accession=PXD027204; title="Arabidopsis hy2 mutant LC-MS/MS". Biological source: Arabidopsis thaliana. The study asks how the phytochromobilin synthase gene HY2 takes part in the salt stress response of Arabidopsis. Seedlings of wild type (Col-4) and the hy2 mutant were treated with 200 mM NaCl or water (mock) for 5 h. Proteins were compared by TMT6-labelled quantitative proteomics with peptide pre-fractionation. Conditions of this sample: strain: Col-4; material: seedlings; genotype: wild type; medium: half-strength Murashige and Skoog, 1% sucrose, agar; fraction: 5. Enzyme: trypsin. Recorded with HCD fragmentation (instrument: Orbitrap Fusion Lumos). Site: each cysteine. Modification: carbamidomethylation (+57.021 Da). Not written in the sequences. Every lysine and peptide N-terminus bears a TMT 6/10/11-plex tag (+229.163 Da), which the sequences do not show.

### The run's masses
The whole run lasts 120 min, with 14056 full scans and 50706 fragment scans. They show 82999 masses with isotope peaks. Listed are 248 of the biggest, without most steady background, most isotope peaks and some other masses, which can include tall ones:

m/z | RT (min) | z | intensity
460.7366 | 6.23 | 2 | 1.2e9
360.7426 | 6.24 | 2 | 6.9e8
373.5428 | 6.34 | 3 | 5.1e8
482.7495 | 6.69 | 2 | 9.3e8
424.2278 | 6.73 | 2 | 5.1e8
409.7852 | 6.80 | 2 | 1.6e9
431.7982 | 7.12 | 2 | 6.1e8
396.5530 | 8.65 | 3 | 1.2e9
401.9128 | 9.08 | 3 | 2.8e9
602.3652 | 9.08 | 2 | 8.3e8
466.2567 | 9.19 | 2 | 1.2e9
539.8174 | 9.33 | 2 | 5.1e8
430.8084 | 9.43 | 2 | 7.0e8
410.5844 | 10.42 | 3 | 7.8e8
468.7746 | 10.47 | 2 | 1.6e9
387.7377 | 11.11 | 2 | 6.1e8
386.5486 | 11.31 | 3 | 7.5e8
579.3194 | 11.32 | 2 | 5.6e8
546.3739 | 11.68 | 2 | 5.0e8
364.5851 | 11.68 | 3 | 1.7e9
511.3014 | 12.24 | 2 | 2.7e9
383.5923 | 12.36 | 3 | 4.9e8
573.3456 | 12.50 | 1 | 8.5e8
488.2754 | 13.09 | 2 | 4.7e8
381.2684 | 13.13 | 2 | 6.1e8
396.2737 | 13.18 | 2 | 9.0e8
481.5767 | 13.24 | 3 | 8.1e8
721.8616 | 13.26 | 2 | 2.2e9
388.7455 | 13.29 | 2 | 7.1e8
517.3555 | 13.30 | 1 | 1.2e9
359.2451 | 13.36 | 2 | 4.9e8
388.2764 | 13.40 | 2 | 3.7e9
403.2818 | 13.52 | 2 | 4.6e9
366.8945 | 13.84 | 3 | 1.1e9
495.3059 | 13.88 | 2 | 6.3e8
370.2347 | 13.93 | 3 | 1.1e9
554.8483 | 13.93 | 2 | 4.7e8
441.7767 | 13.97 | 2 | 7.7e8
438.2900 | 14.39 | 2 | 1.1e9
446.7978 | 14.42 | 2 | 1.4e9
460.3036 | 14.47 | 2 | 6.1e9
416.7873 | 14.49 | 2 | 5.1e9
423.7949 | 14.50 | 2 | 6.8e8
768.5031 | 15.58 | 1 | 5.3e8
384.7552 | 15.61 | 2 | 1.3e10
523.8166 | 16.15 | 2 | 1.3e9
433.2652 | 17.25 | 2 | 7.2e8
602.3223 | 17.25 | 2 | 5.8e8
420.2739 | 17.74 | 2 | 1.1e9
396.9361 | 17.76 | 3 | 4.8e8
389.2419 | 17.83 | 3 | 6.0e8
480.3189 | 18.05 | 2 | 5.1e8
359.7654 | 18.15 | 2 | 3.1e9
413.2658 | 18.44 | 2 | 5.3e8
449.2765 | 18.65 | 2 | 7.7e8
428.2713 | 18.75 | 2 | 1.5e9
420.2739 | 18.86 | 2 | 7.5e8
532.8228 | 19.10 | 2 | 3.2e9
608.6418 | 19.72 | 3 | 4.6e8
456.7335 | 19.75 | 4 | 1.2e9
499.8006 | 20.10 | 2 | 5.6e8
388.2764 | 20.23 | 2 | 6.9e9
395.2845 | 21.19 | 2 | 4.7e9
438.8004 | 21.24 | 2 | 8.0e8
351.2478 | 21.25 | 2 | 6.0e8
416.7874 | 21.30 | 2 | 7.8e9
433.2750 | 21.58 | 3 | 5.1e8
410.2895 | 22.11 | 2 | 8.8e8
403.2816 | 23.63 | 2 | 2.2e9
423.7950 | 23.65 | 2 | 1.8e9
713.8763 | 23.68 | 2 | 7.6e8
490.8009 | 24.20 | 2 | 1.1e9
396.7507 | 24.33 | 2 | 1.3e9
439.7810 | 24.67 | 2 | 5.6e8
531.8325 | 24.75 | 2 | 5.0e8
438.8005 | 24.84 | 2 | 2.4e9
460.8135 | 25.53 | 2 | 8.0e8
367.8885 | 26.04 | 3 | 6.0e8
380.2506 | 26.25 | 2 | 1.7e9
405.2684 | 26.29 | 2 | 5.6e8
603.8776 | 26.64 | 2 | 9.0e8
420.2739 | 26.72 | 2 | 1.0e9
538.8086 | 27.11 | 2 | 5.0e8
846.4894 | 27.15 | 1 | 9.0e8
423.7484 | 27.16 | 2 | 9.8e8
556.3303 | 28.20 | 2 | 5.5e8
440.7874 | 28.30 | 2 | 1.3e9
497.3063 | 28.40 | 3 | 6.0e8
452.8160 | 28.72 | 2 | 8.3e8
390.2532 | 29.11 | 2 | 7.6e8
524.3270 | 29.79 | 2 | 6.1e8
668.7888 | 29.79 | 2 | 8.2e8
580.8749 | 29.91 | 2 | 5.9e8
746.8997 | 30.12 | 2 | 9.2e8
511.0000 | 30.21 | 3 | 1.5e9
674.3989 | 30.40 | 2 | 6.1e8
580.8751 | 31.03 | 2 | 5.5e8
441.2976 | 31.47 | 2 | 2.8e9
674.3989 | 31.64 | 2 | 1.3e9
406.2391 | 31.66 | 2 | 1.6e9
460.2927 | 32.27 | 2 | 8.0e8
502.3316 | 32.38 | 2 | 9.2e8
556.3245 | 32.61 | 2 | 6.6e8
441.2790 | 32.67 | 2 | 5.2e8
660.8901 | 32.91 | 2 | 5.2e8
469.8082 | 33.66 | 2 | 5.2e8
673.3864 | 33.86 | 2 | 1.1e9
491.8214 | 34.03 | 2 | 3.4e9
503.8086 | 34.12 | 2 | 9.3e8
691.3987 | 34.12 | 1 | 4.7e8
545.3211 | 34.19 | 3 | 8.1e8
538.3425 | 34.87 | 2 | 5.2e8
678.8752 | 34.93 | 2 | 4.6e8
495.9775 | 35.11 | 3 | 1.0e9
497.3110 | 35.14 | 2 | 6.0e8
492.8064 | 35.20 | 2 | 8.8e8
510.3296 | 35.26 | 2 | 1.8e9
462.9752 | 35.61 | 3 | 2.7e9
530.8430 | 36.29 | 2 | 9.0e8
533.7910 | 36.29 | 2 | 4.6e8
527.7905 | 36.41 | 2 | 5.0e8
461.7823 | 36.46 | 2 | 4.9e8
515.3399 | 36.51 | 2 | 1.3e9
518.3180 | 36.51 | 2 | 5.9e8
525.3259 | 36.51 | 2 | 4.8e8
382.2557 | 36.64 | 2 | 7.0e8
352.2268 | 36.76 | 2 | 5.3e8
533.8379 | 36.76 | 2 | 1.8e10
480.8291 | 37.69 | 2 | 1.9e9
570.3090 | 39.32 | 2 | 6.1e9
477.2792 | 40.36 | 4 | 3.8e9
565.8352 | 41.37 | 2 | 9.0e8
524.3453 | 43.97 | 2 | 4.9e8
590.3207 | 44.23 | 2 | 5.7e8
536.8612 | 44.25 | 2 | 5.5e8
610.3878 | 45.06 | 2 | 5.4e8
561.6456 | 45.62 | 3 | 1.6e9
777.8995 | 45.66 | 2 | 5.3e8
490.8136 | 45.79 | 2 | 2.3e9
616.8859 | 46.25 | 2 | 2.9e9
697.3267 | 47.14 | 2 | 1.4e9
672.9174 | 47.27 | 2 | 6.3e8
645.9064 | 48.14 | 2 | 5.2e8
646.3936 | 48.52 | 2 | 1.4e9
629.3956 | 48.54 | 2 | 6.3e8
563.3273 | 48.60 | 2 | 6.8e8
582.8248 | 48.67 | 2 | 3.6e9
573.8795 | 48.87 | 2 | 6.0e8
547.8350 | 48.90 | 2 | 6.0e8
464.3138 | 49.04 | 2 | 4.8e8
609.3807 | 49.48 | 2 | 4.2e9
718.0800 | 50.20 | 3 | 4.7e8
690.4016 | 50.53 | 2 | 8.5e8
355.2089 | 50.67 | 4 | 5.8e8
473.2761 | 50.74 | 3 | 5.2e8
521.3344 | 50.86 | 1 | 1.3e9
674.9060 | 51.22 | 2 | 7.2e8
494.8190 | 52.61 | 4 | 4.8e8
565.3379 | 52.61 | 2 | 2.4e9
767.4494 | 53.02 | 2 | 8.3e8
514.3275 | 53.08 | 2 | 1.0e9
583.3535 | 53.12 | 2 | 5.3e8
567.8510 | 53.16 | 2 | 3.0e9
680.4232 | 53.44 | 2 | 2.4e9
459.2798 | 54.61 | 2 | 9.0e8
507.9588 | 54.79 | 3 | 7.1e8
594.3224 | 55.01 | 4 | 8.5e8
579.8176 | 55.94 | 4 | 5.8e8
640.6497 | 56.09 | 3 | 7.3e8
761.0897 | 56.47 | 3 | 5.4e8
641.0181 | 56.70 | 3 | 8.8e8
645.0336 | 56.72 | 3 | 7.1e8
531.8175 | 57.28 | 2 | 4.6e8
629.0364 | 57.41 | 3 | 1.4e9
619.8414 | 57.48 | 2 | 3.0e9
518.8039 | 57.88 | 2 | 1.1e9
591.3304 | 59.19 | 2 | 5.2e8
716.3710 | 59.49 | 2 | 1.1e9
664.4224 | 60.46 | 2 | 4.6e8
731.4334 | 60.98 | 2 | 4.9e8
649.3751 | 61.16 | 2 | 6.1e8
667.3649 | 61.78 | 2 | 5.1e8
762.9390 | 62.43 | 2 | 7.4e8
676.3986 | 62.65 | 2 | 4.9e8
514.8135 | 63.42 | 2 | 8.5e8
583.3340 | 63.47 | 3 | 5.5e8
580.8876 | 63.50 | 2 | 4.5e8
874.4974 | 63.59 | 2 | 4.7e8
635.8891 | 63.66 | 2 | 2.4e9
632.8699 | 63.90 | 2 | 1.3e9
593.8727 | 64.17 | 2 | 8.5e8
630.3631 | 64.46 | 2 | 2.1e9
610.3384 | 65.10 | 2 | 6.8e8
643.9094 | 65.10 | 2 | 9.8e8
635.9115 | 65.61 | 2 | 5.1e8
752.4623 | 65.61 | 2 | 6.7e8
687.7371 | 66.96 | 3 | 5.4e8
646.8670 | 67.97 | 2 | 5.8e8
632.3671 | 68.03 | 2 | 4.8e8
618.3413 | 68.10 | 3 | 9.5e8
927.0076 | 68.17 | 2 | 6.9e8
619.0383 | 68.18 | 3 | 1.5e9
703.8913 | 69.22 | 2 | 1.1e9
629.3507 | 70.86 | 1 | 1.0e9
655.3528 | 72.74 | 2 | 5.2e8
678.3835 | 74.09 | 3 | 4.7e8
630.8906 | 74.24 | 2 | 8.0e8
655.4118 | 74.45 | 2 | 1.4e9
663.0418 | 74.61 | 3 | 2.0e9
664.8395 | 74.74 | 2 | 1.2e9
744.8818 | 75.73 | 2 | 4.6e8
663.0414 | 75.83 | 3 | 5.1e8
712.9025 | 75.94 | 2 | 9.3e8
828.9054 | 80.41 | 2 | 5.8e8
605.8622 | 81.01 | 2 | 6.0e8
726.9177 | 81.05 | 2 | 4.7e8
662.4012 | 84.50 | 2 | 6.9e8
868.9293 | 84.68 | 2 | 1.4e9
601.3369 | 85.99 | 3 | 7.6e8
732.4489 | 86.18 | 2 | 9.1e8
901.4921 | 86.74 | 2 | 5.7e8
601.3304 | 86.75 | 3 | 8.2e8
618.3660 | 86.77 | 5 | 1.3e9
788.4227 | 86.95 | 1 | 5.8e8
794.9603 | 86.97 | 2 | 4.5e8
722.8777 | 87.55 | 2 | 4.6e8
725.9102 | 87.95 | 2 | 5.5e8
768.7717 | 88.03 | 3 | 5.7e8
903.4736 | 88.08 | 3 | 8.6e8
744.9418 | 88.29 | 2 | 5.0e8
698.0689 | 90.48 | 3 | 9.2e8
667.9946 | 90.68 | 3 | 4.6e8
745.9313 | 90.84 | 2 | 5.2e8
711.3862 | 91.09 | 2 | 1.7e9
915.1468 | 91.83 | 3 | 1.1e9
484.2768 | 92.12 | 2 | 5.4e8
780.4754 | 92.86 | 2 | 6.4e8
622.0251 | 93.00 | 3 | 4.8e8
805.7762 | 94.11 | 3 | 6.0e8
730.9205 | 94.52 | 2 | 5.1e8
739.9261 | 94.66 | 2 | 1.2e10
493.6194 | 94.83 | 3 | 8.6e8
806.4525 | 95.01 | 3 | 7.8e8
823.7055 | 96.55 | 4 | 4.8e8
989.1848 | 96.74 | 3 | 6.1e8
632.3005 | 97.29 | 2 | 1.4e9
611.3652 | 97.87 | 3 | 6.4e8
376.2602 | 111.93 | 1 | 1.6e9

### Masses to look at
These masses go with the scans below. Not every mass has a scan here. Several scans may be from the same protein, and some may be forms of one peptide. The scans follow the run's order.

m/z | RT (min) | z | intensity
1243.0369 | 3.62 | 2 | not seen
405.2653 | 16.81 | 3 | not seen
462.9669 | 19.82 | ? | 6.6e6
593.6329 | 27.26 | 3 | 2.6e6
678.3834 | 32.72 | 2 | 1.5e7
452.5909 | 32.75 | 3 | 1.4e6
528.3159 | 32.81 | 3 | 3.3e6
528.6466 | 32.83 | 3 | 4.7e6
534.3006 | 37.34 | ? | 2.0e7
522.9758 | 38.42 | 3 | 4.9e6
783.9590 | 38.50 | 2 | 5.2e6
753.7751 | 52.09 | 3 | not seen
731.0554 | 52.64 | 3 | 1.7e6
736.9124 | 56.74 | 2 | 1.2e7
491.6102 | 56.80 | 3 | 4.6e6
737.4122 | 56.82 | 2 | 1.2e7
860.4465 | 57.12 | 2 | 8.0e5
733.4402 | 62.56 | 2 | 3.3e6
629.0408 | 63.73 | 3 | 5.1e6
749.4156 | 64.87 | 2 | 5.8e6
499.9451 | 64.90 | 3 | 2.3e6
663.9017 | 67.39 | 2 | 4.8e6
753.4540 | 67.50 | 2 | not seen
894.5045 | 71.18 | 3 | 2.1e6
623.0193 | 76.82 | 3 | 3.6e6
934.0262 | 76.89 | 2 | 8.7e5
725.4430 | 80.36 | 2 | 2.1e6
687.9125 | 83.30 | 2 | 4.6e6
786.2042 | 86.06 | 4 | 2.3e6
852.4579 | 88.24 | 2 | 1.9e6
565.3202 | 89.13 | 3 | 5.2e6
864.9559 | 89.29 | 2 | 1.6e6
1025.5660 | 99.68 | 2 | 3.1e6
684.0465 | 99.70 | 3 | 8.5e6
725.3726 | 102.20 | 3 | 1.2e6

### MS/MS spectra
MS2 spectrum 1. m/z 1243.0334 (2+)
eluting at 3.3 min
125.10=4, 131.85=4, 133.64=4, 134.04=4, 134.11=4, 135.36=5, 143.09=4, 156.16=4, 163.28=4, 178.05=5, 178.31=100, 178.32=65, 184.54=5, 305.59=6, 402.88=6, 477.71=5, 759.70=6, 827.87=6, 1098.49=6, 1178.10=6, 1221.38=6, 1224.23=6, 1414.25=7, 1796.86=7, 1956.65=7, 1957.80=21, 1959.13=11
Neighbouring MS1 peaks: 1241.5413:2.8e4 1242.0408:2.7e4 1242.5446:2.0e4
Ions assigned: none made
Potential peptides: no confident match

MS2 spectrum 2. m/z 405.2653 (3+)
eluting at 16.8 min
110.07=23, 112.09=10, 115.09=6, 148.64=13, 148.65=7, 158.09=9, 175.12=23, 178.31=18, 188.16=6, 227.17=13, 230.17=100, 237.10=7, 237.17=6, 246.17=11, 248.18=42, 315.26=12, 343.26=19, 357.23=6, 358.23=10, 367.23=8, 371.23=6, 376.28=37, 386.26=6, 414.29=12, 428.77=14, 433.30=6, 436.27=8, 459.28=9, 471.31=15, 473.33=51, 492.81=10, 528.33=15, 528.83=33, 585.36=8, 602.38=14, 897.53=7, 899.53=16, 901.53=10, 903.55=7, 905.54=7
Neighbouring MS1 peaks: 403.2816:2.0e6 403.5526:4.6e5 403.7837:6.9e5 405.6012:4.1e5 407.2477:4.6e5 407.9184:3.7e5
Ions assigned: 112.09 is R-NH3 immonium; 230.17 is intact tag; 237.17 is y2 2+; 315.26 is a1; 343.26 is b1; 371.23 is b5 2+; 376.28 is y1; 414.29 is b2; 436.27 is y6 2+; 471.31 is b3; 473.33 is y2; 585.36 is b4
Potential peptides:
- IAGNRPK [99%]
Source protein: Disease resistance protein RLM3 (RLM3, Q9FT77)

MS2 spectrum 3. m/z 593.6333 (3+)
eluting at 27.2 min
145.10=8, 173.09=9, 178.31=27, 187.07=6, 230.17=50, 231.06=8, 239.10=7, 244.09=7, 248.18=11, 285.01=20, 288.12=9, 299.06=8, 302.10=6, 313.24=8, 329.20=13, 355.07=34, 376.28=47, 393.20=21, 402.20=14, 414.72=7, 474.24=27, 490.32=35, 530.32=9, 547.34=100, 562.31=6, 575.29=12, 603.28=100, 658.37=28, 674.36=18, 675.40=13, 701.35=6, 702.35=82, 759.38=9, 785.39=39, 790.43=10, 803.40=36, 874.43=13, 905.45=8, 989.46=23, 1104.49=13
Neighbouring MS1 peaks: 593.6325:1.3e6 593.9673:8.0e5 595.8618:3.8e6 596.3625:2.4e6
Ions assigned: 145.10 is int. TA-CO; 173.09 is int. TA; 187.07 is int. AD; 230.17 is intact tag; 231.06 is int. DD; 244.09 is int. DQ; 288.12 is int. TAD; 302.10 is int. ADD; 376.28 is y1; 474.24 is b2; 490.32 is y2; 530.32 is y3-NH3; 547.34 is y3; 575.29 is a3; 603.28 is b3; 658.37 is y4-NH3; 674.36 is a4; 675.40 is y4; 702.35 is b4; 785.39 is b5-H2O; 790.43 is y5; 803.40 is b5; 874.43 is b6; 905.45 is y6; 989.46 is b7; 1104.49 is b8
Potential peptides:
- EDEVTADDQGNK [99%]
Source protein: Putative clathrin assembly protein At2g25430 (At2g25430, Q8LF20)

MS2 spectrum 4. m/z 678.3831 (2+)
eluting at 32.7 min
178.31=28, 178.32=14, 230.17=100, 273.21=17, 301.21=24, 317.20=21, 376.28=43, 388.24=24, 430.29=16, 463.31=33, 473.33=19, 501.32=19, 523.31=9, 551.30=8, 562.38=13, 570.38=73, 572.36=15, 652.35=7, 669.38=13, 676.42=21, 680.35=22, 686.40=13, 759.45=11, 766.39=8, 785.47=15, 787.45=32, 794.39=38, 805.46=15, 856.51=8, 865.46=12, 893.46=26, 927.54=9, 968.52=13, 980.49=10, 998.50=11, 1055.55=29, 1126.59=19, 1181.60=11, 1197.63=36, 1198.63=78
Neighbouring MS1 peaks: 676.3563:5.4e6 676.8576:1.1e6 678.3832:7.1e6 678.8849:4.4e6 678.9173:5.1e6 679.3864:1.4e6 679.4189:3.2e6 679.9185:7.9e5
Ions assigned: 230.17 is intact tag; 273.21 is a1; 301.21 is b1; 376.28 is y1; 388.24 is b2; 463.31 is y2; 523.31 is a3; 551.30 is b3; 562.38 is y3; 652.35 is a4; 669.38 is prec-H2O 2+; 676.42 is y4; 680.35 is b4; 766.39 is a5; 787.45 is y5-H2O; 794.39 is b5; 805.46 is y5; 865.46 is a6; 893.46 is b6; 968.52 is y6; 980.49 is b7; 1055.55 is y7
Potential peptides:
- ASYENVSK [99%]
Source protein: Rac-like GTP-binding protein ARAC6 (ARAC6, Q9SBJ6) (or a close relative)
Likely co-fragmented peptide: SLAAGGTPPK (2+, m/z 678.92): 430.29 is b2; 473.33 is y2; 501.32 is b3; 570.38 is y3; 572.36 is b4; 686.40 is b6; 785.47 is y6; 856.51 is y7; 927.54 is y8

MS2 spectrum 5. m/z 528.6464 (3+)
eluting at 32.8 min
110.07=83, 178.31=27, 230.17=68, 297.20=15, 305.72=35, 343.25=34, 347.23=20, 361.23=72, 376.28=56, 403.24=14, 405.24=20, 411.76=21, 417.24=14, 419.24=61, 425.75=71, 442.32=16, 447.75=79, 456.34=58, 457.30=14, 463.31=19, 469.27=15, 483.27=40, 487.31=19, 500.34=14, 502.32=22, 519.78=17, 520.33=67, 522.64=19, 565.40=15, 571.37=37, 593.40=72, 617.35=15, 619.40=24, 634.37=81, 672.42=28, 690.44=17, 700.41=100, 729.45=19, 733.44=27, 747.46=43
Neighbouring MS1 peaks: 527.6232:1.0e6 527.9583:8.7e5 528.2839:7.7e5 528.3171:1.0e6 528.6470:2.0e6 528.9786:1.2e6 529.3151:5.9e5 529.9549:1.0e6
Ions assigned: 110.07 is H immonium; 230.17 is intact tag; 297.20 is b3 2+; 343.25 is b1; 361.23 is b4 2+; 376.28 is y1; 417.24 is b5-NH3 2+; 425.75 is b5 2+; 456.34 is b2; 463.31 is y2; 502.32 is y3-H2O; 520.33 is y3; 522.64 is prec-NH3 3+; 565.40 is a3; 593.40 is b3; 617.35 is y4-NH3; 634.37 is y4; 733.44 is y5
Potential peptides:
- ILHQEVNGSK at M+1 [90%]
Source protein: Cysteine desulfurase 1, chloroplastic (NFS2, Q93WX6)

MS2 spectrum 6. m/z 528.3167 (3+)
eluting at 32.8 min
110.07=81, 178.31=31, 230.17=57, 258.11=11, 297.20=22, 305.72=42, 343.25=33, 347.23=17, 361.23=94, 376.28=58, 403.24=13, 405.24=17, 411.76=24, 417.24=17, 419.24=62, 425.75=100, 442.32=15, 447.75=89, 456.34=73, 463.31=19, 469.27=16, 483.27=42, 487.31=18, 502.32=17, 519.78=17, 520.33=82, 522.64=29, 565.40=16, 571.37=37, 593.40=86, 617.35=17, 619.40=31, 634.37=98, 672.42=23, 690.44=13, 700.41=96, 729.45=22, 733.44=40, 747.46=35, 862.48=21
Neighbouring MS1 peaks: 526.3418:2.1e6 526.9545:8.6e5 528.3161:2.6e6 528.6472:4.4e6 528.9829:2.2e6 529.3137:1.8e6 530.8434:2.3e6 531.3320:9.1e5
Ions assigned: 110.07 is H immonium; 230.17 is intact tag; 258.11 is int. QE; 297.20 is b3 2+; 343.25 is b1; 361.23 is b4 2+; 376.28 is y1; 417.24 is b5-NH3 2+; 425.75 is b5 2+; 456.34 is b2; 463.31 is y2; 502.32 is y3-H2O; 520.33 is y3; 522.64 is prec-NH3 3+; 565.40 is a3; 593.40 is b3; 617.35 is y4-NH3; 634.37 is y4; 733.44 is y5; 862.48 is y6
Potential peptides:
- ILHQEVNGSK [99%]
Source protein: Cysteine desulfurase 1, chloroplastic (NFS2, Q93WX6)

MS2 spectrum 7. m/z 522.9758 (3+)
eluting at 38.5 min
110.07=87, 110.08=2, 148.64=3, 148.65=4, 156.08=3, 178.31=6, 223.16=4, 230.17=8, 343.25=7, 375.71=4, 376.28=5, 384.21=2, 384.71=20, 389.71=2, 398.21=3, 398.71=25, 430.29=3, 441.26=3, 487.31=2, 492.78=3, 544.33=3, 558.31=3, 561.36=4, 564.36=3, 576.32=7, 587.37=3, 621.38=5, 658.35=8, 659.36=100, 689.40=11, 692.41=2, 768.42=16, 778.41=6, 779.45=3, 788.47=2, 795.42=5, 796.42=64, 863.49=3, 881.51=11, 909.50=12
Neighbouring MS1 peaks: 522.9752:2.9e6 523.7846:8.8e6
Ions assigned: 230.17 is intact tag; 376.28 is y1; 558.31 is b4-H2O; 564.36 is y3; 576.32 is b4; 621.38 is y4; 689.40 is b5; 692.41 is y5; 779.45 is y6; 788.47 is b6
Potential peptides:
- ATSSLVSAGSTK [90%]
Source protein: DM2 domain-containing protein (At3g03590, A0A384LAY0)

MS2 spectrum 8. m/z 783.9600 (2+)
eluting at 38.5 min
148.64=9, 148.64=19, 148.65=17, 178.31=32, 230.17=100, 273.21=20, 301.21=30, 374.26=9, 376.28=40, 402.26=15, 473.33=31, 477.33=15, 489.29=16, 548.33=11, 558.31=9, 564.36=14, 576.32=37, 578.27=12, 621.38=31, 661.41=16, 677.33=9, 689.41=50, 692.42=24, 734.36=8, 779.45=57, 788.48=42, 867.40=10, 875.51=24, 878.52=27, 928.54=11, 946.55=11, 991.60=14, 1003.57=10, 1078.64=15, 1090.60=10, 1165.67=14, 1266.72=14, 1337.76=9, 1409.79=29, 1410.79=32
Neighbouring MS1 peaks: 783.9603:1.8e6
The same neutral mass as scan 7, in a different charge state and at about the same time. The peaks in common include scan 7's b4, b5, b6, y1, y3, y4, y5 and y6.
Ions assigned: 230.17 is intact tag; 273.21 is a1; 301.21 is b1; 374.26 is a2; 376.28 is y1; 402.26 is b2; 477.33 is y2; 489.29 is b3; 548.33 is a4; 558.31 is b4-H2O; 564.36 is y3; 576.32 is b4; 621.38 is y4; 661.41 is a5; 689.41 is b5; 692.42 is y5; 779.45 is y6; 788.48 is b6; 875.51 is b7; 878.52 is y7; 928.54 is b8-H2O; 946.55 is b8; 991.60 is y8; 1003.57 is b9; 1078.64 is y9; 1090.60 is b10; 1165.67 is y10; 1266.72 is y11
Potential peptides:
- ATSSLVSAGSTK [99%]
Source protein: DM2 domain-containing protein (At3g03590, A0A384LAY0)

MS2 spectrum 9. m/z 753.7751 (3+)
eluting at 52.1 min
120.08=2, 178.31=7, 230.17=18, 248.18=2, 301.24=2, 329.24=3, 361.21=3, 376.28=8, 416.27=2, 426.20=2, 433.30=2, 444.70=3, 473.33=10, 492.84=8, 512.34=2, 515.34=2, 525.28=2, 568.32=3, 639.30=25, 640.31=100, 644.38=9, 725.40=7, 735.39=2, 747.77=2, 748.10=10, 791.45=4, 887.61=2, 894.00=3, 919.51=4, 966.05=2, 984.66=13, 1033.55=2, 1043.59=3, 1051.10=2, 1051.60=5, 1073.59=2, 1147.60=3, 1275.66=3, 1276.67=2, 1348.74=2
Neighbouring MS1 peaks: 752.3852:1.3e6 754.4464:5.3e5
Ions assigned: 120.08 is F immonium; 230.17 is intact tag; 301.24 is a1; 329.24 is b1; 376.28 is y1; 416.27 is b2; 473.33 is y2; 492.84 is y5 2+; 512.34 is int. PGK; 515.34 is b3; 644.38 is b4; 747.77 is prec-H2O 3+; 748.10 is prec-NH3 3+; 791.45 is b5; 887.61 is y4; 894.00 is b12 2+; 919.51 is b6; 966.05 is y13 2+; 984.66 is y5; 1033.55 is b7; 1147.60 is b8; 1275.66 is b9
Potential peptides:
- VSVEFQNNQPGKPK [99%]
Source protein: hypothetical protein (At1g71080, A0A178WMK6)

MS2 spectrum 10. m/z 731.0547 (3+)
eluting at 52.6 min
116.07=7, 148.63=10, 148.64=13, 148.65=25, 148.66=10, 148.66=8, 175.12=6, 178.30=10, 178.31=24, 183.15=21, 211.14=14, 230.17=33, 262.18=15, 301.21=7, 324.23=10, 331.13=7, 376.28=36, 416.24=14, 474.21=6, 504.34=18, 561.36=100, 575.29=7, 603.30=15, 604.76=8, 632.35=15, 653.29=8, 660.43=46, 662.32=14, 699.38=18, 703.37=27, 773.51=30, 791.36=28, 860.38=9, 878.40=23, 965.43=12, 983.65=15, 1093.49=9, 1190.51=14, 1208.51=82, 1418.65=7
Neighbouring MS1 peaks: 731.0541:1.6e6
Ions assigned: 183.15 is int. PI-CO; 211.14 is int. PI; 230.17 is intact tag; 324.23 is int. PIL; 331.13 is int. SQD; 376.28 is y1; 504.34 is y2; 561.36 is y3; 575.29 is b3; 660.43 is y4; 662.32 is b4; 773.51 is y5; 791.36 is b5; 860.38 is b6-H2O; 878.40 is b6; 965.43 is b7; 983.65 is y7; 1093.49 is b8; 1190.51 is b9-H2O; 1208.51 is b9; 1418.65 is b11
Potential peptides:
- EESSESSQDPILVGQK [99%]
Source protein: Emb|CAB71880.1 (MNU2, Q9FIC2)

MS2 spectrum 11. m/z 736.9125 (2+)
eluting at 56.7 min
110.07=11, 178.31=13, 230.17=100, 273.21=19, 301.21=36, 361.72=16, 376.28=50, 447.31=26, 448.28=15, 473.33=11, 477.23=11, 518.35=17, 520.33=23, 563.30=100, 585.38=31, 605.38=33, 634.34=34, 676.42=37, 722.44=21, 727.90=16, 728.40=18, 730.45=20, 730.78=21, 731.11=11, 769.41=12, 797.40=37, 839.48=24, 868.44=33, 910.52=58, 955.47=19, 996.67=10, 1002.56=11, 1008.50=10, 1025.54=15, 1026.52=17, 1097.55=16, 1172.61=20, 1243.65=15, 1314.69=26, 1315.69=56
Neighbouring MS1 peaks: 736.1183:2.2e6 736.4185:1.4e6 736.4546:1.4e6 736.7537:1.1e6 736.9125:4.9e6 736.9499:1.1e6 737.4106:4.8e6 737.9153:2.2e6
Ions assigned: 230.17 is intact tag; 273.21 is a1; 301.21 is b1; 376.28 is y1; 447.31 is y2; 448.28 is b2; 518.35 is y3; 563.30 is b3; 605.38 is y4; 634.34 is b4; 676.42 is y5; 727.90 is prec-H2O 2+; 728.40 is prec-NH3 2+; 769.41 is a5; 797.40 is b5; 839.48 is y6; 868.44 is b6; 910.52 is y7; 955.47 is b7; 1008.50 is b8-H2O; 1025.54 is y8; 1026.52 is b8; 1097.55 is b9; 1172.61 is y9
Potential peptides:
- AFDAYASAAK [99%]
Source protein: Putative clathrin assembly protein At2g25430 (At2g25430, Q8LF20) (or a close relative)

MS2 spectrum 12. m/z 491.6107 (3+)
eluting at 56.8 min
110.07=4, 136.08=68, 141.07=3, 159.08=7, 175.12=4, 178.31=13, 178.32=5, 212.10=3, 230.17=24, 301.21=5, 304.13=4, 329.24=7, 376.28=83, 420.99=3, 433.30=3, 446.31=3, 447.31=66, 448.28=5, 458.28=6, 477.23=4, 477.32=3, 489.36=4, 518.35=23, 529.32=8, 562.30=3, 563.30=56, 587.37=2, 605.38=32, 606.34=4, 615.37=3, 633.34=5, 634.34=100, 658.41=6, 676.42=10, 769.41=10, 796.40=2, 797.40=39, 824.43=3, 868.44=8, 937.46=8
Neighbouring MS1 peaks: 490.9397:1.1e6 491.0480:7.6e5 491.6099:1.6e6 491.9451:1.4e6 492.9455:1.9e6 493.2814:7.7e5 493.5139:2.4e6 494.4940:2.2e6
The same neutral mass as scan 11, in a different charge state and at about the same time. Shared peaks include that scan's b4, b5, b6, y1, y2, y3, y4 and y5.
Ions assigned: 136.08 is Y immonium; 141.07 is int. AS-H2O; 159.08 is int. AS; 230.17 is intact tag; 301.21 is b1; 376.28 is y1; 447.31 is y2; 448.28 is b2; 518.35 is y3; 563.30 is b3; 587.37 is y4-H2O; 605.38 is y4; 606.34 is a4; 634.34 is b4; 658.41 is y5-H2O; 676.42 is y5; 769.41 is a5; 797.40 is b5; 868.44 is b6; 937.46 is b7-H2O
Potential peptides:
- AFDAYASAAK [99%]
Source protein: Putative clathrin assembly protein At2g25430 (At2g25430, Q8LF20) (or a close relative)

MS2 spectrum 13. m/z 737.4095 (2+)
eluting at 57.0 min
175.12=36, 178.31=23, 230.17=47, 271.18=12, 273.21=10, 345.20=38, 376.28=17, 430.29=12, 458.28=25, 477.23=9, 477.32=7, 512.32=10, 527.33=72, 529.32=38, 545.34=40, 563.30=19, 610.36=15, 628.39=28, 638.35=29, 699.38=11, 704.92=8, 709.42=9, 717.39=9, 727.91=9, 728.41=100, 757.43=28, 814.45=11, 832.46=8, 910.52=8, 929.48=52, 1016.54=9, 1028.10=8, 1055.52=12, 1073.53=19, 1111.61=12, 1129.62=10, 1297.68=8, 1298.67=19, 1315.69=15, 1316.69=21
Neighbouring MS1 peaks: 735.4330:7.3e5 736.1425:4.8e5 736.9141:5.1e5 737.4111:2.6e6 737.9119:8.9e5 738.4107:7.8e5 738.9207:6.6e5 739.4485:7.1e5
Ions assigned: none made
Potential peptides: unassigned

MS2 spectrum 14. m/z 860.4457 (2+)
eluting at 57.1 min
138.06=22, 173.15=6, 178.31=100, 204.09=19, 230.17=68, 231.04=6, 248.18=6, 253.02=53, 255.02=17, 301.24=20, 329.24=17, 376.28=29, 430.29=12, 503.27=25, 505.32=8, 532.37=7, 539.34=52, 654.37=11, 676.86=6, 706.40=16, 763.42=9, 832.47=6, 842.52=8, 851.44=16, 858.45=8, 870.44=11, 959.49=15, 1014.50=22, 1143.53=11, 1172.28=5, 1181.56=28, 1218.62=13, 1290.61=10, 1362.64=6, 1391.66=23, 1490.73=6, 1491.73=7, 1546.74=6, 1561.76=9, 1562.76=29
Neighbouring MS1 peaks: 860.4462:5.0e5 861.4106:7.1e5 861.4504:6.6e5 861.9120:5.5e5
Ions assigned: 230.17 is intact tag; 301.24 is a1; 329.24 is b1; 376.28 is y1; 430.29 is b2; 539.34 is y2; 654.37 is y3; 706.40 is b4; 763.42 is b5; 851.44 is prec-H2O 2+; 870.44 is y5; 1014.50 is y7; 1143.53 is y8; 1181.56 is b9; 1290.61 is y9; 1391.66 is y10
Potential peptides:
- VTFEGSSEDYK [99%]
Source protein: hypothetical protein (At1g71080, A0A178WMK6)

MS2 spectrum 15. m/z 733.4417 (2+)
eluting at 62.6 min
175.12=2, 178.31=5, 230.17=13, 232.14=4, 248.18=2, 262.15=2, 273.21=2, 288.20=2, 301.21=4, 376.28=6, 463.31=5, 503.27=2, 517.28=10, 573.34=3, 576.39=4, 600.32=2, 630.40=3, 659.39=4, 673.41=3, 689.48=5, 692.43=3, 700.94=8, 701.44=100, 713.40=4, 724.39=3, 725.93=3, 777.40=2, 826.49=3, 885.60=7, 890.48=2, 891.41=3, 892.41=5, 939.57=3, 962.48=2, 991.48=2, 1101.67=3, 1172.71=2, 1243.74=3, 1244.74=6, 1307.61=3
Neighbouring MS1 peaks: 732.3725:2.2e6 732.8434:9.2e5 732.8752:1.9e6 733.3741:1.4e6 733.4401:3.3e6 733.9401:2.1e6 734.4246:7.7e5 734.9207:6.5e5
Ions assigned: 230.17 is intact tag; 273.21 is a1; 301.21 is b1; 376.28 is y1; 463.31 is y2; 517.28 is b3; 576.39 is y3; 600.32 is b4-CH4SO; 689.48 is y4; 701.44 is prec-CH4SO 2+; 713.40 is b5-CH4SO; 777.40 is b5; 826.49 is b6-CH4SO; 885.60 is y6-CH4SO; 890.48 is b6; 939.57 is b7-CH4SO; 1101.67 is y8-CH4SO
Potential peptides:
- ATDM[+15.9949]ILLSK [99%]
Source protein: Peroxisomal fatty acid beta-oxidation multifunctional protein AIM1 (AIM1, Q9ZPI6)

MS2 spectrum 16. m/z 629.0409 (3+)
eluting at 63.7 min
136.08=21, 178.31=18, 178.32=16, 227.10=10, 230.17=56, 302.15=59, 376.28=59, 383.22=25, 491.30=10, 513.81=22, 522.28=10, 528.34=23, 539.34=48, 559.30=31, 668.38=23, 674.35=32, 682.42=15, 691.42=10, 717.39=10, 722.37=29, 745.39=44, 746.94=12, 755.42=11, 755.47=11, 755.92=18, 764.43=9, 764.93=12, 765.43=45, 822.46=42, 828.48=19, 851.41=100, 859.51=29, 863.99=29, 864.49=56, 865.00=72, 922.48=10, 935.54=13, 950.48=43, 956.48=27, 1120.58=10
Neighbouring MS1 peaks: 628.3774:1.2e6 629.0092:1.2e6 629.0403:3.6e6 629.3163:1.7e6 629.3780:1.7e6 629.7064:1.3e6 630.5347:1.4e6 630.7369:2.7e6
Ions assigned: 136.08 is Y immonium; 230.17 is intact tag; 376.28 is y1; 491.30 is y2; 513.81 is b4 2+; 522.28 is b2; 682.42 is y8 2+; 691.42 is y4; 746.94 is y9 2+; 755.42 is b9 2+; 755.92 is b9 2+ M+1; 859.51 is y6
Potential peptides:
- YEFKPASIDK [99%]
Source protein: hypothetical protein (At1g71080, A0A178WMK6)
Likely co-fragmented peptide: ASGNYEVLGPEYK (3+, m/z 629.01): 539.34 is y2; 559.30 is b4; 668.38 is y3; 722.37 is b5; 765.43 is y4; 822.46 is y5; 851.41 is b6; 935.54 is y6; 950.48 is b7; 1120.58 is b9

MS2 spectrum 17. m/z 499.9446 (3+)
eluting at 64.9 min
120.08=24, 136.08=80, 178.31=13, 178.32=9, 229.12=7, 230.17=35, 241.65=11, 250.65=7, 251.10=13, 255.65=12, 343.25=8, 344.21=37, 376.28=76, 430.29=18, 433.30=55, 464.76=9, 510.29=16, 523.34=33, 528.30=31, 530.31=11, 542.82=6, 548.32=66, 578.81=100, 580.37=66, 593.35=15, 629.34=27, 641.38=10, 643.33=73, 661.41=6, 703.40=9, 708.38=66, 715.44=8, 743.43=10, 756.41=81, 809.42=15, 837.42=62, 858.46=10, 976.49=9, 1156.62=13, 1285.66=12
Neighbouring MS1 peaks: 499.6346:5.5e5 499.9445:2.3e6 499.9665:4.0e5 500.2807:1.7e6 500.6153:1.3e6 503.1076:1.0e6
Ions assigned: 136.08 is Y immonium; 230.17 is intact tag; 343.25 is b1; 376.28 is y1; 430.29 is b2; 433.30 is y2; 530.31 is y3-H2O; 548.32 is y3; 593.35 is b3; 661.41 is y4; 708.38 is b4; 809.42 is a5; 837.42 is b5
Potential peptides:
- ISYDELDGK [99%]
Source protein: Disease resistance protein RLM3 (RLM3, Q9FT77)
Likely co-fragmented peptide: NPSLDYGFK (3+, m/z 500.28): 523.34 is y2; 528.30 is b3; 580.37 is y3; 641.38 is b4; 743.43 is y4; 756.41 is b5; 858.46 is y5; 976.49 is b7

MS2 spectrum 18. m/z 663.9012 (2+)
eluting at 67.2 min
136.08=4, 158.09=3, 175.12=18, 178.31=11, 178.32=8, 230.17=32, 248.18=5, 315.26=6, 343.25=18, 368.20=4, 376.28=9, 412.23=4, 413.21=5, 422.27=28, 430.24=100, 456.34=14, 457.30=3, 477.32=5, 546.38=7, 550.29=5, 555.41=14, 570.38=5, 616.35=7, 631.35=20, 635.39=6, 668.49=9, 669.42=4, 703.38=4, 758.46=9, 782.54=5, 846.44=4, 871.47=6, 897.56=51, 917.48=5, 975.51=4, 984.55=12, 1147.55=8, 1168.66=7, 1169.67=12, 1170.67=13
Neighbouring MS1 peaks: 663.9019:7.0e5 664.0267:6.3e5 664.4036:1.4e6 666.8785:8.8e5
Ions assigned: 158.09 is y1-NH3; 175.12 is y1; 230.17 is intact tag; 315.26 is a1; 343.25 is b1; 412.23 is y4-H2O; 413.21 is y4-NH3; 430.24 is y4; 456.34 is b2; 555.41 is b3; 668.49 is b4; 782.54 is b5; 871.47 is y8; 897.56 is b6; 984.55 is y9
Potential peptides:
- LIVLNDPTGR [99%]
Source protein: Calcium-dependent protein kinase 32 (CPK32, Q6NLQ6)

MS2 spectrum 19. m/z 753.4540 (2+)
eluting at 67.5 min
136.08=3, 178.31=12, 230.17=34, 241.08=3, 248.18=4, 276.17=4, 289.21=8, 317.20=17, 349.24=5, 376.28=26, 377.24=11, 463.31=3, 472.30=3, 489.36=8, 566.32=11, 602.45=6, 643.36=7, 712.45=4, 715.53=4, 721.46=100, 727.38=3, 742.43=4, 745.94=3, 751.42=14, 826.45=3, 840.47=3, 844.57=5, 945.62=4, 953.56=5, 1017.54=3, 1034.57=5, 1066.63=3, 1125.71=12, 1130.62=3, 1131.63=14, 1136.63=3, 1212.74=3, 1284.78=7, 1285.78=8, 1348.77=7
Ions assigned: 230.17 is intact tag; 289.21 is a1; 317.20 is b1; 376.28 is y1; 489.36 is y2; 602.45 is y3; 715.53 is y4; 721.46 is prec-CH4SO 2+; 727.38 is b5-CH4SO; 840.47 is b6-CH4SO; 844.57 is y5; 945.62 is y6; 1066.63 is b8-CH4SO; 1125.71 is y8-CH4SO
Potential peptides:
- SPM[+15.9949]TELLLK [99%]
Source protein: Peroxisomal fatty acid beta-oxidation multifunctional protein AIM1 (AIM1, Q9ZPI6)

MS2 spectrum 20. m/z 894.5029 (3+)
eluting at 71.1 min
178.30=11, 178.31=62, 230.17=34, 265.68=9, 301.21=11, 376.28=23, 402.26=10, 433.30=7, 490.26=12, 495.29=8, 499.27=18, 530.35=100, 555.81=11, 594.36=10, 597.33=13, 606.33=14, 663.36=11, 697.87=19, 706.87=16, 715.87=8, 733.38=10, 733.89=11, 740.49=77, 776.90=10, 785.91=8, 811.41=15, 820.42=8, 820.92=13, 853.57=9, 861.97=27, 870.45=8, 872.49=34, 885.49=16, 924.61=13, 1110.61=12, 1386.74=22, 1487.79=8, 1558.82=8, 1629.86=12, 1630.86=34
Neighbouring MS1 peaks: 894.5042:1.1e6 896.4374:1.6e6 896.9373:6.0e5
Ions assigned: 230.17 is intact tag; 265.68 is y3 2+; 376.28 is y1; 433.30 is y2; 490.26 is b7-H2O 2+; 495.29 is b2; 499.27 is b7 2+; 530.35 is y3; 555.81 is b8 2+; 594.36 is b3; 597.33 is b9-H2O 2+; 606.33 is b9 2+; 663.36 is b11 2+; 697.87 is b12-H2O 2+; 706.87 is b12 2+; 733.38 is b13-H2O 2+; 733.89 is b13-H2O 2+ M+1; 740.49 is y5; 776.90 is b14-H2O 2+; 785.91 is b14 2+; 820.42 is b15-H2O 2+; 820.92 is b15-H2O 2+ M+1; 853.57 is y6; 924.61 is y7; 1110.61 is b8
Potential peptides:
- QHVSTSQLTGGSASSVALPLPGK at M+1 [90%]
Source protein: Putative clathrin assembly protein At2g25430 (At2g25430, Q8LF20)

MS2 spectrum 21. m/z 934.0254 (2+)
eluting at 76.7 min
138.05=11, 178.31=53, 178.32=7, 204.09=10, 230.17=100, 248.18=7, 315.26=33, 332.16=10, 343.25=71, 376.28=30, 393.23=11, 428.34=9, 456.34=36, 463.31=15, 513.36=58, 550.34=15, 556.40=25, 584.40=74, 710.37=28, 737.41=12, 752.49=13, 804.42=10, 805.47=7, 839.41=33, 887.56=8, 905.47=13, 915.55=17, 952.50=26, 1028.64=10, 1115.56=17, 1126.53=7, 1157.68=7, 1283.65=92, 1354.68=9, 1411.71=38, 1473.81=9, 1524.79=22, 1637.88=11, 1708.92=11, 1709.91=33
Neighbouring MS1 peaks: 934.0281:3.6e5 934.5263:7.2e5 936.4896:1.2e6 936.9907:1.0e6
Ions assigned: 230.17 is intact tag; 315.26 is a1; 332.16 is int. PAY; 343.25 is b1; 376.28 is y1; 428.34 is a2; 456.34 is b2; 463.31 is y2; 513.36 is b3; 550.34 is y3; 556.40 is a4; 584.40 is b4; 710.37 is y4; 752.49 is b6; 839.41 is y5; 887.56 is a7; 915.55 is b7; 952.50 is y6; 1028.64 is b8; 1115.56 is y7; 1157.68 is b9; 1283.65 is y9; 1354.68 is y10; 1411.71 is y11; 1524.79 is y12
Potential peptides:
- LIGAPAYIECSSK [99%]
Source protein: Rac-like GTP-binding protein ARAC6 (ARAC6, Q9SBJ6) (or a close relative)

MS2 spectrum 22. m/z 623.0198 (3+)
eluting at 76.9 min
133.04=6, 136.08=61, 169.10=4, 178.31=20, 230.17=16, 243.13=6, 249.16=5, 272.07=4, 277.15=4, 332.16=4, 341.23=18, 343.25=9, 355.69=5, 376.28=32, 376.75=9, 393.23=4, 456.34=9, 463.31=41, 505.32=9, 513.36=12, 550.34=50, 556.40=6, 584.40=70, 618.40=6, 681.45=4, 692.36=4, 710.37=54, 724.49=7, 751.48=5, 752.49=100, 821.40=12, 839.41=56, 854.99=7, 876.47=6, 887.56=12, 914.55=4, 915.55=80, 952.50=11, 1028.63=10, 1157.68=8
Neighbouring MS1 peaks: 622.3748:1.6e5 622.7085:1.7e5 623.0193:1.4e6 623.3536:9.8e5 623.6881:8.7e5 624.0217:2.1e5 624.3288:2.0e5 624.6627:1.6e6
Same neutral mass as scan 21, at another charge and at about the same time. Recurring here: that scan's b8, b9, y1, y2, y3, y4, y5 and y6.
Ions assigned: 133.04 is C(cam) immonium; 136.08 is Y immonium; 169.10 is int. AP; 230.17 is intact tag; 243.13 is int. IE; 249.16 is int. YI-CO; 277.15 is int. YI; 332.16 is int. PAY; 343.25 is b1; 355.69 is y4 2+; 376.28 is y1; 456.34 is b2; 463.31 is y2; 513.36 is b3; 550.34 is y3; 556.40 is a4; 584.40 is b4; 681.45 is b5; 692.36 is y4-H2O; 710.37 is y4; 724.49 is a6; 752.49 is b6; 821.40 is y5-H2O; 839.41 is y5; 887.56 is a7; 915.55 is b7; 952.50 is y6; 1028.63 is b8; 1157.68 is b9
Potential peptides:
- LIGAPAYIECSSK [99%]
Source protein: Rac-like GTP-binding protein ARAC6 (ARAC6, Q9SBJ6) (or a close relative)

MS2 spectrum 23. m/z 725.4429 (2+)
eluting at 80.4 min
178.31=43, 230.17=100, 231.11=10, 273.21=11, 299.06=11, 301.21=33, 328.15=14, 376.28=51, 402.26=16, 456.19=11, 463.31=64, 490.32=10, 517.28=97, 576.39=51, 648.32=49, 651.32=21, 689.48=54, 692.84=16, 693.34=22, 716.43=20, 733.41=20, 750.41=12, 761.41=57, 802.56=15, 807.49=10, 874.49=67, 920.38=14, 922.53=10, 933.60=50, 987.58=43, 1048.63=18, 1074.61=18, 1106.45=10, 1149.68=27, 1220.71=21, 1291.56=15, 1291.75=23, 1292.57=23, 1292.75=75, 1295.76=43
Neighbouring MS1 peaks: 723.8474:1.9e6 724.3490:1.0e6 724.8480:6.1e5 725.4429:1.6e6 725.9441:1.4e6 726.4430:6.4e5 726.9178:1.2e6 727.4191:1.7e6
Relative to scan 15, the neutral mass is about 16.00 Da lighter. Recurring here: that scan's b1, b3, y1, y2, y3 and y4. Shifted by that mass: scan 15's b5 to 761.41, b6 to 874.49.
Ions assigned: 230.17 is intact tag; 273.21 is a1; 301.21 is b1; 376.28 is y1; 402.26 is b2; 463.31 is y2; 517.28 is b3; 576.39 is y3; 648.32 is b4; 689.48 is y4; 716.43 is prec-H2O 2+; 733.41 is a5; 761.41 is b5; 802.56 is y5; 874.49 is b6; 933.60 is y6; 987.58 is b7; 1048.63 is y7; 1074.61 is b8; 1149.68 is y8
Potential peptides:
- ATDMILLSK [99%]
Source protein: Peroxisomal fatty acid beta-oxidation multifunctional protein AIM1 (AIM1, Q9ZPI6)

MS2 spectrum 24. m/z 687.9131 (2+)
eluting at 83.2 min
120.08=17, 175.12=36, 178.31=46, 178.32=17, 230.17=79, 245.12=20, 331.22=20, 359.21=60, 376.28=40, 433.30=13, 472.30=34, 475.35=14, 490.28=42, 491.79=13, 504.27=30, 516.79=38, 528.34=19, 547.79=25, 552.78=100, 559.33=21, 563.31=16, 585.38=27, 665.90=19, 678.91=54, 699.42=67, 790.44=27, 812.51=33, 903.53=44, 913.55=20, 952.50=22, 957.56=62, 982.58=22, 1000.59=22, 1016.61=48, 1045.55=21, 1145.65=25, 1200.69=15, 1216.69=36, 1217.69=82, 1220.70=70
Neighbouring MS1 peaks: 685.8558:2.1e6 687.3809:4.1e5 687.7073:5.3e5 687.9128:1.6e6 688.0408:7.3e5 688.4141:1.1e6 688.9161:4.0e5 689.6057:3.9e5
Ions assigned: 175.12 is y1; 230.17 is intact tag; 245.12 is y2-NH3; 331.22 is a1; 359.21 is b1; 472.30 is b2; 563.31 is y5; 585.38 is b3; 678.91 is prec-H2O 2+; 699.42 is b4; 790.44 is y7; 812.51 is b5; 903.53 is y8; 913.55 is b6; 982.58 is b7-H2O; 1000.59 is b7; 1016.61 is y9
Potential peptides:
- EILNLTSLSR [99%]
Source protein: Putative clathrin assembly protein At2g25430 (At2g25430, Q8LF20)

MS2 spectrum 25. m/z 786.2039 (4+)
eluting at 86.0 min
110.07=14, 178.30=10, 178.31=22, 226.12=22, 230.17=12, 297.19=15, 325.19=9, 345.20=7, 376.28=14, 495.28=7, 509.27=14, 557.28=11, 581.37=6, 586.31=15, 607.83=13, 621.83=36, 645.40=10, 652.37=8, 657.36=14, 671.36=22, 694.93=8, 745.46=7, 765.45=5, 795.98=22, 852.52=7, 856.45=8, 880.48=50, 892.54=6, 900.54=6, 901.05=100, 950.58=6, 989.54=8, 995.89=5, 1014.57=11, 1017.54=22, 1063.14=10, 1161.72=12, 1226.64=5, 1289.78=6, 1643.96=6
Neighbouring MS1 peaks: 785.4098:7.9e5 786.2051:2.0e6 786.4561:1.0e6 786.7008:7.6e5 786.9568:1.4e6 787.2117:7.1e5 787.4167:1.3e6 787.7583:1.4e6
Ions assigned: 110.07 is H immonium; 226.12 is int. PGA; 230.17 is intact tag; 325.19 is int. PGAV; 376.28 is y1; 509.27 is b6 2+; 581.37 is y6 2+; 586.31 is b8 2+; 621.83 is b9 2+; 645.40 is y7 2+; 652.37 is b3; 671.36 is b10 2+; 694.93 is y8 2+; 745.46 is y9 2+; 765.45 is b4; 795.98 is y10 2+; 852.52 is y11 2+; 880.48 is b5; 892.54 is y12-NH3 2+; 901.05 is y12 2+; 950.58 is y13 2+; 989.54 is a6; 1017.54 is b6; 1063.14 is y16 2+; 1161.72 is y6; 1289.78 is y7
Potential peptides:
- QFFIDHPGAVPITTVQGEELKK [98%]
Source protein: Rac-like GTP-binding protein ARAC6 (ARAC6, Q9SBJ6)

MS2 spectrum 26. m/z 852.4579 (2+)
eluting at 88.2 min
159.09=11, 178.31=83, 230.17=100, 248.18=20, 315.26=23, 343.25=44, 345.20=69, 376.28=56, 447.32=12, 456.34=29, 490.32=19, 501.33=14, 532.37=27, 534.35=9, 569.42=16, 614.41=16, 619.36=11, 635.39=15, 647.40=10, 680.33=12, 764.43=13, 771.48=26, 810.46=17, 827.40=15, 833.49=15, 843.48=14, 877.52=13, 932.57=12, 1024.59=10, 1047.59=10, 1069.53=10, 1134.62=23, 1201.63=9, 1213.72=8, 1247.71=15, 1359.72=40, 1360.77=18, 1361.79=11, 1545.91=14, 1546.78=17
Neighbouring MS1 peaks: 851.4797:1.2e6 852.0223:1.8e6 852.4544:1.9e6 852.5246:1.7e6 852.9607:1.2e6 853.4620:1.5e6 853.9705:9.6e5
Ions assigned: 230.17 is intact tag; 345.20 is b1; 376.28 is y1; 447.32 is y2; 534.35 is y3; 635.39 is y4; 680.33 is b4; 764.43 is y5; 827.40 is b5; 877.52 is y6; 1024.59 is y7; 1069.53 is b7; 1359.72 is y10
Potential peptides:
- N[+0.9840]GMFFIETSAK [99%]
Source protein: Ras-related protein RABF1 (RABF1, Q9CB01)

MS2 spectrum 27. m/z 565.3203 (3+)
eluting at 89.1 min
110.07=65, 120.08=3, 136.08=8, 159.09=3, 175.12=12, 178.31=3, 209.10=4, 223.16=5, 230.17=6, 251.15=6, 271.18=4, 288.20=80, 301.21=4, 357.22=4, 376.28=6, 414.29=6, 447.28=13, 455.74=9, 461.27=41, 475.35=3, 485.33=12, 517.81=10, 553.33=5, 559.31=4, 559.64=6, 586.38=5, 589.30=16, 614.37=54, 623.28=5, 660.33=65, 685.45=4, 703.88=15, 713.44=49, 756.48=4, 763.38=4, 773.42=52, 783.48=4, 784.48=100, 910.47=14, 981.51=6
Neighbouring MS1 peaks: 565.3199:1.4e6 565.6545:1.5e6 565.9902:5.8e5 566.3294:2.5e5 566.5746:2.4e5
Ions assigned: 110.07 is H immonium; 175.12 is y1; 209.10 is int. AH; 223.16 is int. HL-CO; 230.17 is intact tag; 251.15 is int. HL; 271.18 is y2-NH3; 288.20 is y2; 301.21 is b1; 414.29 is b2; 455.74 is y8 2+; 461.27 is b7 2+; 485.33 is b3; 517.81 is b8 2+; 553.33 is b9 2+; 559.64 is prec-NH3 3+; 586.38 is a4; 589.30 is y5; 614.37 is b4; 660.33 is y6; 685.45 is a5; 703.88 is b12 2+; 713.44 is b5; 756.48 is a6; 773.42 is y7; 784.48 is b6; 910.47 is y8; 981.51 is y9
Potential peptides:
- ALAEVAHLAGEDLR [99%]
Source protein: Disease resistance protein RLM3 (RLM3, Q9FT77)

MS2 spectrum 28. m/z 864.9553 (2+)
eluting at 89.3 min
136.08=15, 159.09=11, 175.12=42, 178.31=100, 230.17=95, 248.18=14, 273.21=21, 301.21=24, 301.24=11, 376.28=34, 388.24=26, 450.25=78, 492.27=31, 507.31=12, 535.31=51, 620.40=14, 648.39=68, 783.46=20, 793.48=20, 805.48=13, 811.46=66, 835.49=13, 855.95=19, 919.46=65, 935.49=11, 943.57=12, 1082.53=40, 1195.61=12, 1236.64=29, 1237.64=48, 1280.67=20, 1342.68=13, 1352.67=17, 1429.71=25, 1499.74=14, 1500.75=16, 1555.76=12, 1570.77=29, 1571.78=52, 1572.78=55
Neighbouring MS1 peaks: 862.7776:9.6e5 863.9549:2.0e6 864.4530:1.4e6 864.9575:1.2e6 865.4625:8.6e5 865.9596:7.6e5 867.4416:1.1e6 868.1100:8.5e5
Ions assigned: none made
Potential peptides: unknown

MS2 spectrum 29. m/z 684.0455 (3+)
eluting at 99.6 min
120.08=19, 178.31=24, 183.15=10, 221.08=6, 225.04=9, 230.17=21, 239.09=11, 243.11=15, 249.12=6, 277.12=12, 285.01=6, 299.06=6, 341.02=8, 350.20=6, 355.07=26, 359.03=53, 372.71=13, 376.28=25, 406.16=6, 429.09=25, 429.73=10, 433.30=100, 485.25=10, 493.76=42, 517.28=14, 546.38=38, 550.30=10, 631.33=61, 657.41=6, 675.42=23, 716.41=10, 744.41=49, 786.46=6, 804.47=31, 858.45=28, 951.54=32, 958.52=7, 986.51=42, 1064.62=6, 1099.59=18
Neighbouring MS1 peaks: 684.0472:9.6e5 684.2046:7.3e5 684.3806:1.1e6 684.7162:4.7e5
Ions assigned: 120.08 is F immonium; 230.17 is intact tag; 243.11 is int. NQ; 249.12 is int. FE-CO; 277.12 is int. FE; 376.28 is y1; 406.16 is int. FEE; 433.30 is y2; 517.28 is b3; 546.38 is y3; 631.33 is b4; 657.41 is y4-H2O; 675.42 is y4; 716.41 is a5; 744.41 is b5; 786.46 is y5-H2O; 804.47 is y5; 858.45 is b6; 951.54 is y6; 958.52 is a7; 986.51 is b7; 1064.62 is y7; 1099.59 is b8
Potential peptides:
- TADNINQLFEEIGK [99%]
Source protein: Ras-related protein RABF1 (RABF1, Q9CB01)

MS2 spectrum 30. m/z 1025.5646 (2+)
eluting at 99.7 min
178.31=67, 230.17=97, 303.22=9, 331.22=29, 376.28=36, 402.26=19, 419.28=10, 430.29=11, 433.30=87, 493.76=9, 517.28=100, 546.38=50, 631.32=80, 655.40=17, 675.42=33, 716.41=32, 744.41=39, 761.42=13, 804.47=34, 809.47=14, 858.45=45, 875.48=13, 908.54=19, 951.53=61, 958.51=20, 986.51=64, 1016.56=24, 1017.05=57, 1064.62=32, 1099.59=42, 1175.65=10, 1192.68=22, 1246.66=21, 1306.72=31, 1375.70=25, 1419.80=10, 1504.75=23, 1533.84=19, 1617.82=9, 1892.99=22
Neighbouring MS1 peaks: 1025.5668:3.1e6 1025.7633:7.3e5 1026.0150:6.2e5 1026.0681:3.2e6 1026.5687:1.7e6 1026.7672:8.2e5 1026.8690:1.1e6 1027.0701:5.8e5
Same neutral mass as scan 29, at another charge and at about the same time. Shared peaks include that scan's b8, y1, y2, y3, y4, y5, y6 and y7.
Ions assigned: 230.17 is intact tag; 303.22 is a1; 331.22 is b1; 376.28 is y1; 402.26 is b2; 433.30 is y2; 517.28 is b3; 546.38 is y3; 631.32 is b4; 675.42 is y4; 716.41 is a5; 744.41 is b5; 804.47 is y5; 858.45 is b6; 951.53 is y6; 958.51 is a7; 986.51 is b7; 1016.56 is prec-H2O 2+; 1017.05 is prec-NH3 2+; 1064.62 is y7; 1099.59 is b8; 1175.65 is y8-NH3; 1192.68 is y8; 1246.66 is b9; 1306.72 is y9; 1375.70 is b10; 1419.80 is y10; 1504.75 is b11; 1533.84 is y11; 1617.82 is b12
Potential peptides:
- TADNINQLFEEIGK [99%]
Source protein: Ras-related protein RABF1 (RABF1, Q9CB01)

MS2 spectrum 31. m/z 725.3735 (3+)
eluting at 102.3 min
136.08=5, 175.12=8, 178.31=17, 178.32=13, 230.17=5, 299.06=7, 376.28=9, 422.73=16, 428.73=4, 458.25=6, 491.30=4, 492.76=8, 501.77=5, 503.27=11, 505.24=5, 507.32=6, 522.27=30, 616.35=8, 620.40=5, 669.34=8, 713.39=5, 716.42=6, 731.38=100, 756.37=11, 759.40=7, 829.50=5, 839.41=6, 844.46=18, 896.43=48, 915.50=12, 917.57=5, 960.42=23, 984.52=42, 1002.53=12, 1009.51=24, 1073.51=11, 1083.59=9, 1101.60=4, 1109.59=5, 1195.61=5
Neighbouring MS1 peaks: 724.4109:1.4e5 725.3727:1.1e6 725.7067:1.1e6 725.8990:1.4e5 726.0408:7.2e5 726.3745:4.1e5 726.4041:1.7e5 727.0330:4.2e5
Ions assigned: 136.08 is Y immonium; 175.12 is y1; 230.17 is intact tag; 503.27 is b3; 505.24 is y4-NH3; 522.27 is y4; 616.35 is b4; 669.34 is y5; 731.38 is b5; 756.37 is y6; 839.41 is y7-CH4SO; 844.46 is b6; 896.43 is y8-CH4SO; 915.50 is b7; 960.42 is y8; 984.52 is b8-H2O; 1002.53 is b8; 1009.51 is y9-CH4SO; 1073.51 is y9; 1083.59 is b9-H2O; 1101.60 is b9; 1195.61 is y11-CH4SO
Potential peptides:
- ASDLDIASVLGM[+15.9949]SFPSYR [99%]
Source protein: Peroxisomal fatty acid beta-oxidation multifunctional protein AIM1 (AIM1, Q9ZPI6)

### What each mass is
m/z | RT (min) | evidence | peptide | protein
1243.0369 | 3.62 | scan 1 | no label | -
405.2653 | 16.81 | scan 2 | IAGNRPK | RLM3
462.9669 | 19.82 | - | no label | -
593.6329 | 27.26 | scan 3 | EDEVTADDQGNK | At2g25430
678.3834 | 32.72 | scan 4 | ASYENVSK | ARAC6 (or a close relative)
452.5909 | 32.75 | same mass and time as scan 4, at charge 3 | ASYENVSK | ARAC6 (or a close relative)
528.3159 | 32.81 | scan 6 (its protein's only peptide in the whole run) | ILHQEVNGSK | NFS2 (rests on one peptide)
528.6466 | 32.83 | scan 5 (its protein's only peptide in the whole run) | ILHQEVNGSK at M+1 | NFS2 (rests on one peptide)
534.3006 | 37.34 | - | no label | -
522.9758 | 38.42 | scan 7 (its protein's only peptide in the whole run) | ATSSLVSAGSTK | DM2 domain-containing protein (A0A384LAY0) (rests on one peptide)
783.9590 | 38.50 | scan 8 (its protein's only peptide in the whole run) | ATSSLVSAGSTK | DM2 domain-containing protein (A0A384LAY0) (rests on one peptide)
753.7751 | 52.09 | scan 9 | VSVEFQNNQPGKPK | hypothetical protein (A0A178WMK6)
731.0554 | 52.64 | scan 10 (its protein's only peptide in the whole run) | EESSESSQDPILVGQK | MNU2 (rests on one peptide)
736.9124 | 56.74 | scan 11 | AFDAYASAAK | At2g25430 (or a close relative)
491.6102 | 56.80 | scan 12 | AFDAYASAAK | At2g25430 (or a close relative)
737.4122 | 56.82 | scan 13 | no label | -
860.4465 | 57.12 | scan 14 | VTFEGSSEDYK | hypothetical protein (A0A178WMK6)
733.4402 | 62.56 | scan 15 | ATDM[+15.9949]ILLSK | AIM1
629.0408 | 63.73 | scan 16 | YEFKPASIDK | hypothetical protein (A0A178WMK6)
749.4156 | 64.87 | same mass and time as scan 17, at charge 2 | ISYDELDGK | RLM3
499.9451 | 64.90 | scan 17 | ISYDELDGK | RLM3
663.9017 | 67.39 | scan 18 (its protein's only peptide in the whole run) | LIVLNDPTGR | CPK32 (rests on one peptide)
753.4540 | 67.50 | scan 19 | SPM[+15.9949]TELLLK | AIM1
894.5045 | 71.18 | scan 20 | QHVSTSQLTGGSASSVALPLPGK at M+1 | At2g25430
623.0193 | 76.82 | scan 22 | LIGAPAYIECSSK | ARAC6 (or a close relative)
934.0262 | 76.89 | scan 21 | LIGAPAYIECSSK | ARAC6 (or a close relative)
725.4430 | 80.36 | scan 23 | ATDMILLSK | AIM1
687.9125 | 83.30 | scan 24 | EILNLTSLSR | At2g25430
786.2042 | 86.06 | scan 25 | QFFIDHPGAVPITTVQGEELKK | ARAC6
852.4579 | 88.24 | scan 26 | N[+0.9840]GMFFIETSAK | RABF1
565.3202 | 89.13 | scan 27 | ALAEVAHLAGEDLR | RLM3
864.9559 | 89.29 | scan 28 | no label | -
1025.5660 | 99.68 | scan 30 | TADNINQLFEEIGK | RABF1
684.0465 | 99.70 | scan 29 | TADNINQLFEEIGK | RABF1
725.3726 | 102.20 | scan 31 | ASDLDIASVLGM[+15.9949]SFPSYR | AIM1

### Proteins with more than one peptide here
- Scans 2, 17 and 27: 3 peptides of Disease resistance protein RLM3 (RLM3, Q9FT77). These scans cover residues 138-151, 369-375 and 408-416 of its 796 residues.
- Scans 3, 11, 12, 20 and 24: 4 peptides of Putative clathrin assembly protein At2g25430 (At2g25430, Q8LF20). These scans cover residues 53-62, 323-332, 442-453 and 531-553 of its 653 residues. 1 of the peptides could also come from a close relative.
- Scans 4, 21, 22 and 25: 3 peptides of Rac-like GTP-binding protein ARAC6 (ARAC6, Q9SBJ6). These scans cover residues 91-98 and 127-161 of its 197 residues. 2 of the peptides could also come from a close relative.
- Scans 9, 14 and 16: 3 peptides of hypothetical protein (At1g71080, A0A178WMK6). These scans cover residues 40-49 and 63-87 of its 326 residues.
- Scans 15, 19, 23 and 31: 3 peptides of Peroxisomal fatty acid beta-oxidation multifunctional protein AIM1 (AIM1, Q9ZPI6). These scans cover residues 160-168, 562-570 and 648-665 of its 721 residues.
- Scans 26, 29 and 30: 2 peptides of Ras-related protein RABF1 (RABF1, Q9CB01). These scans cover residues 169-193 of its 202 residues.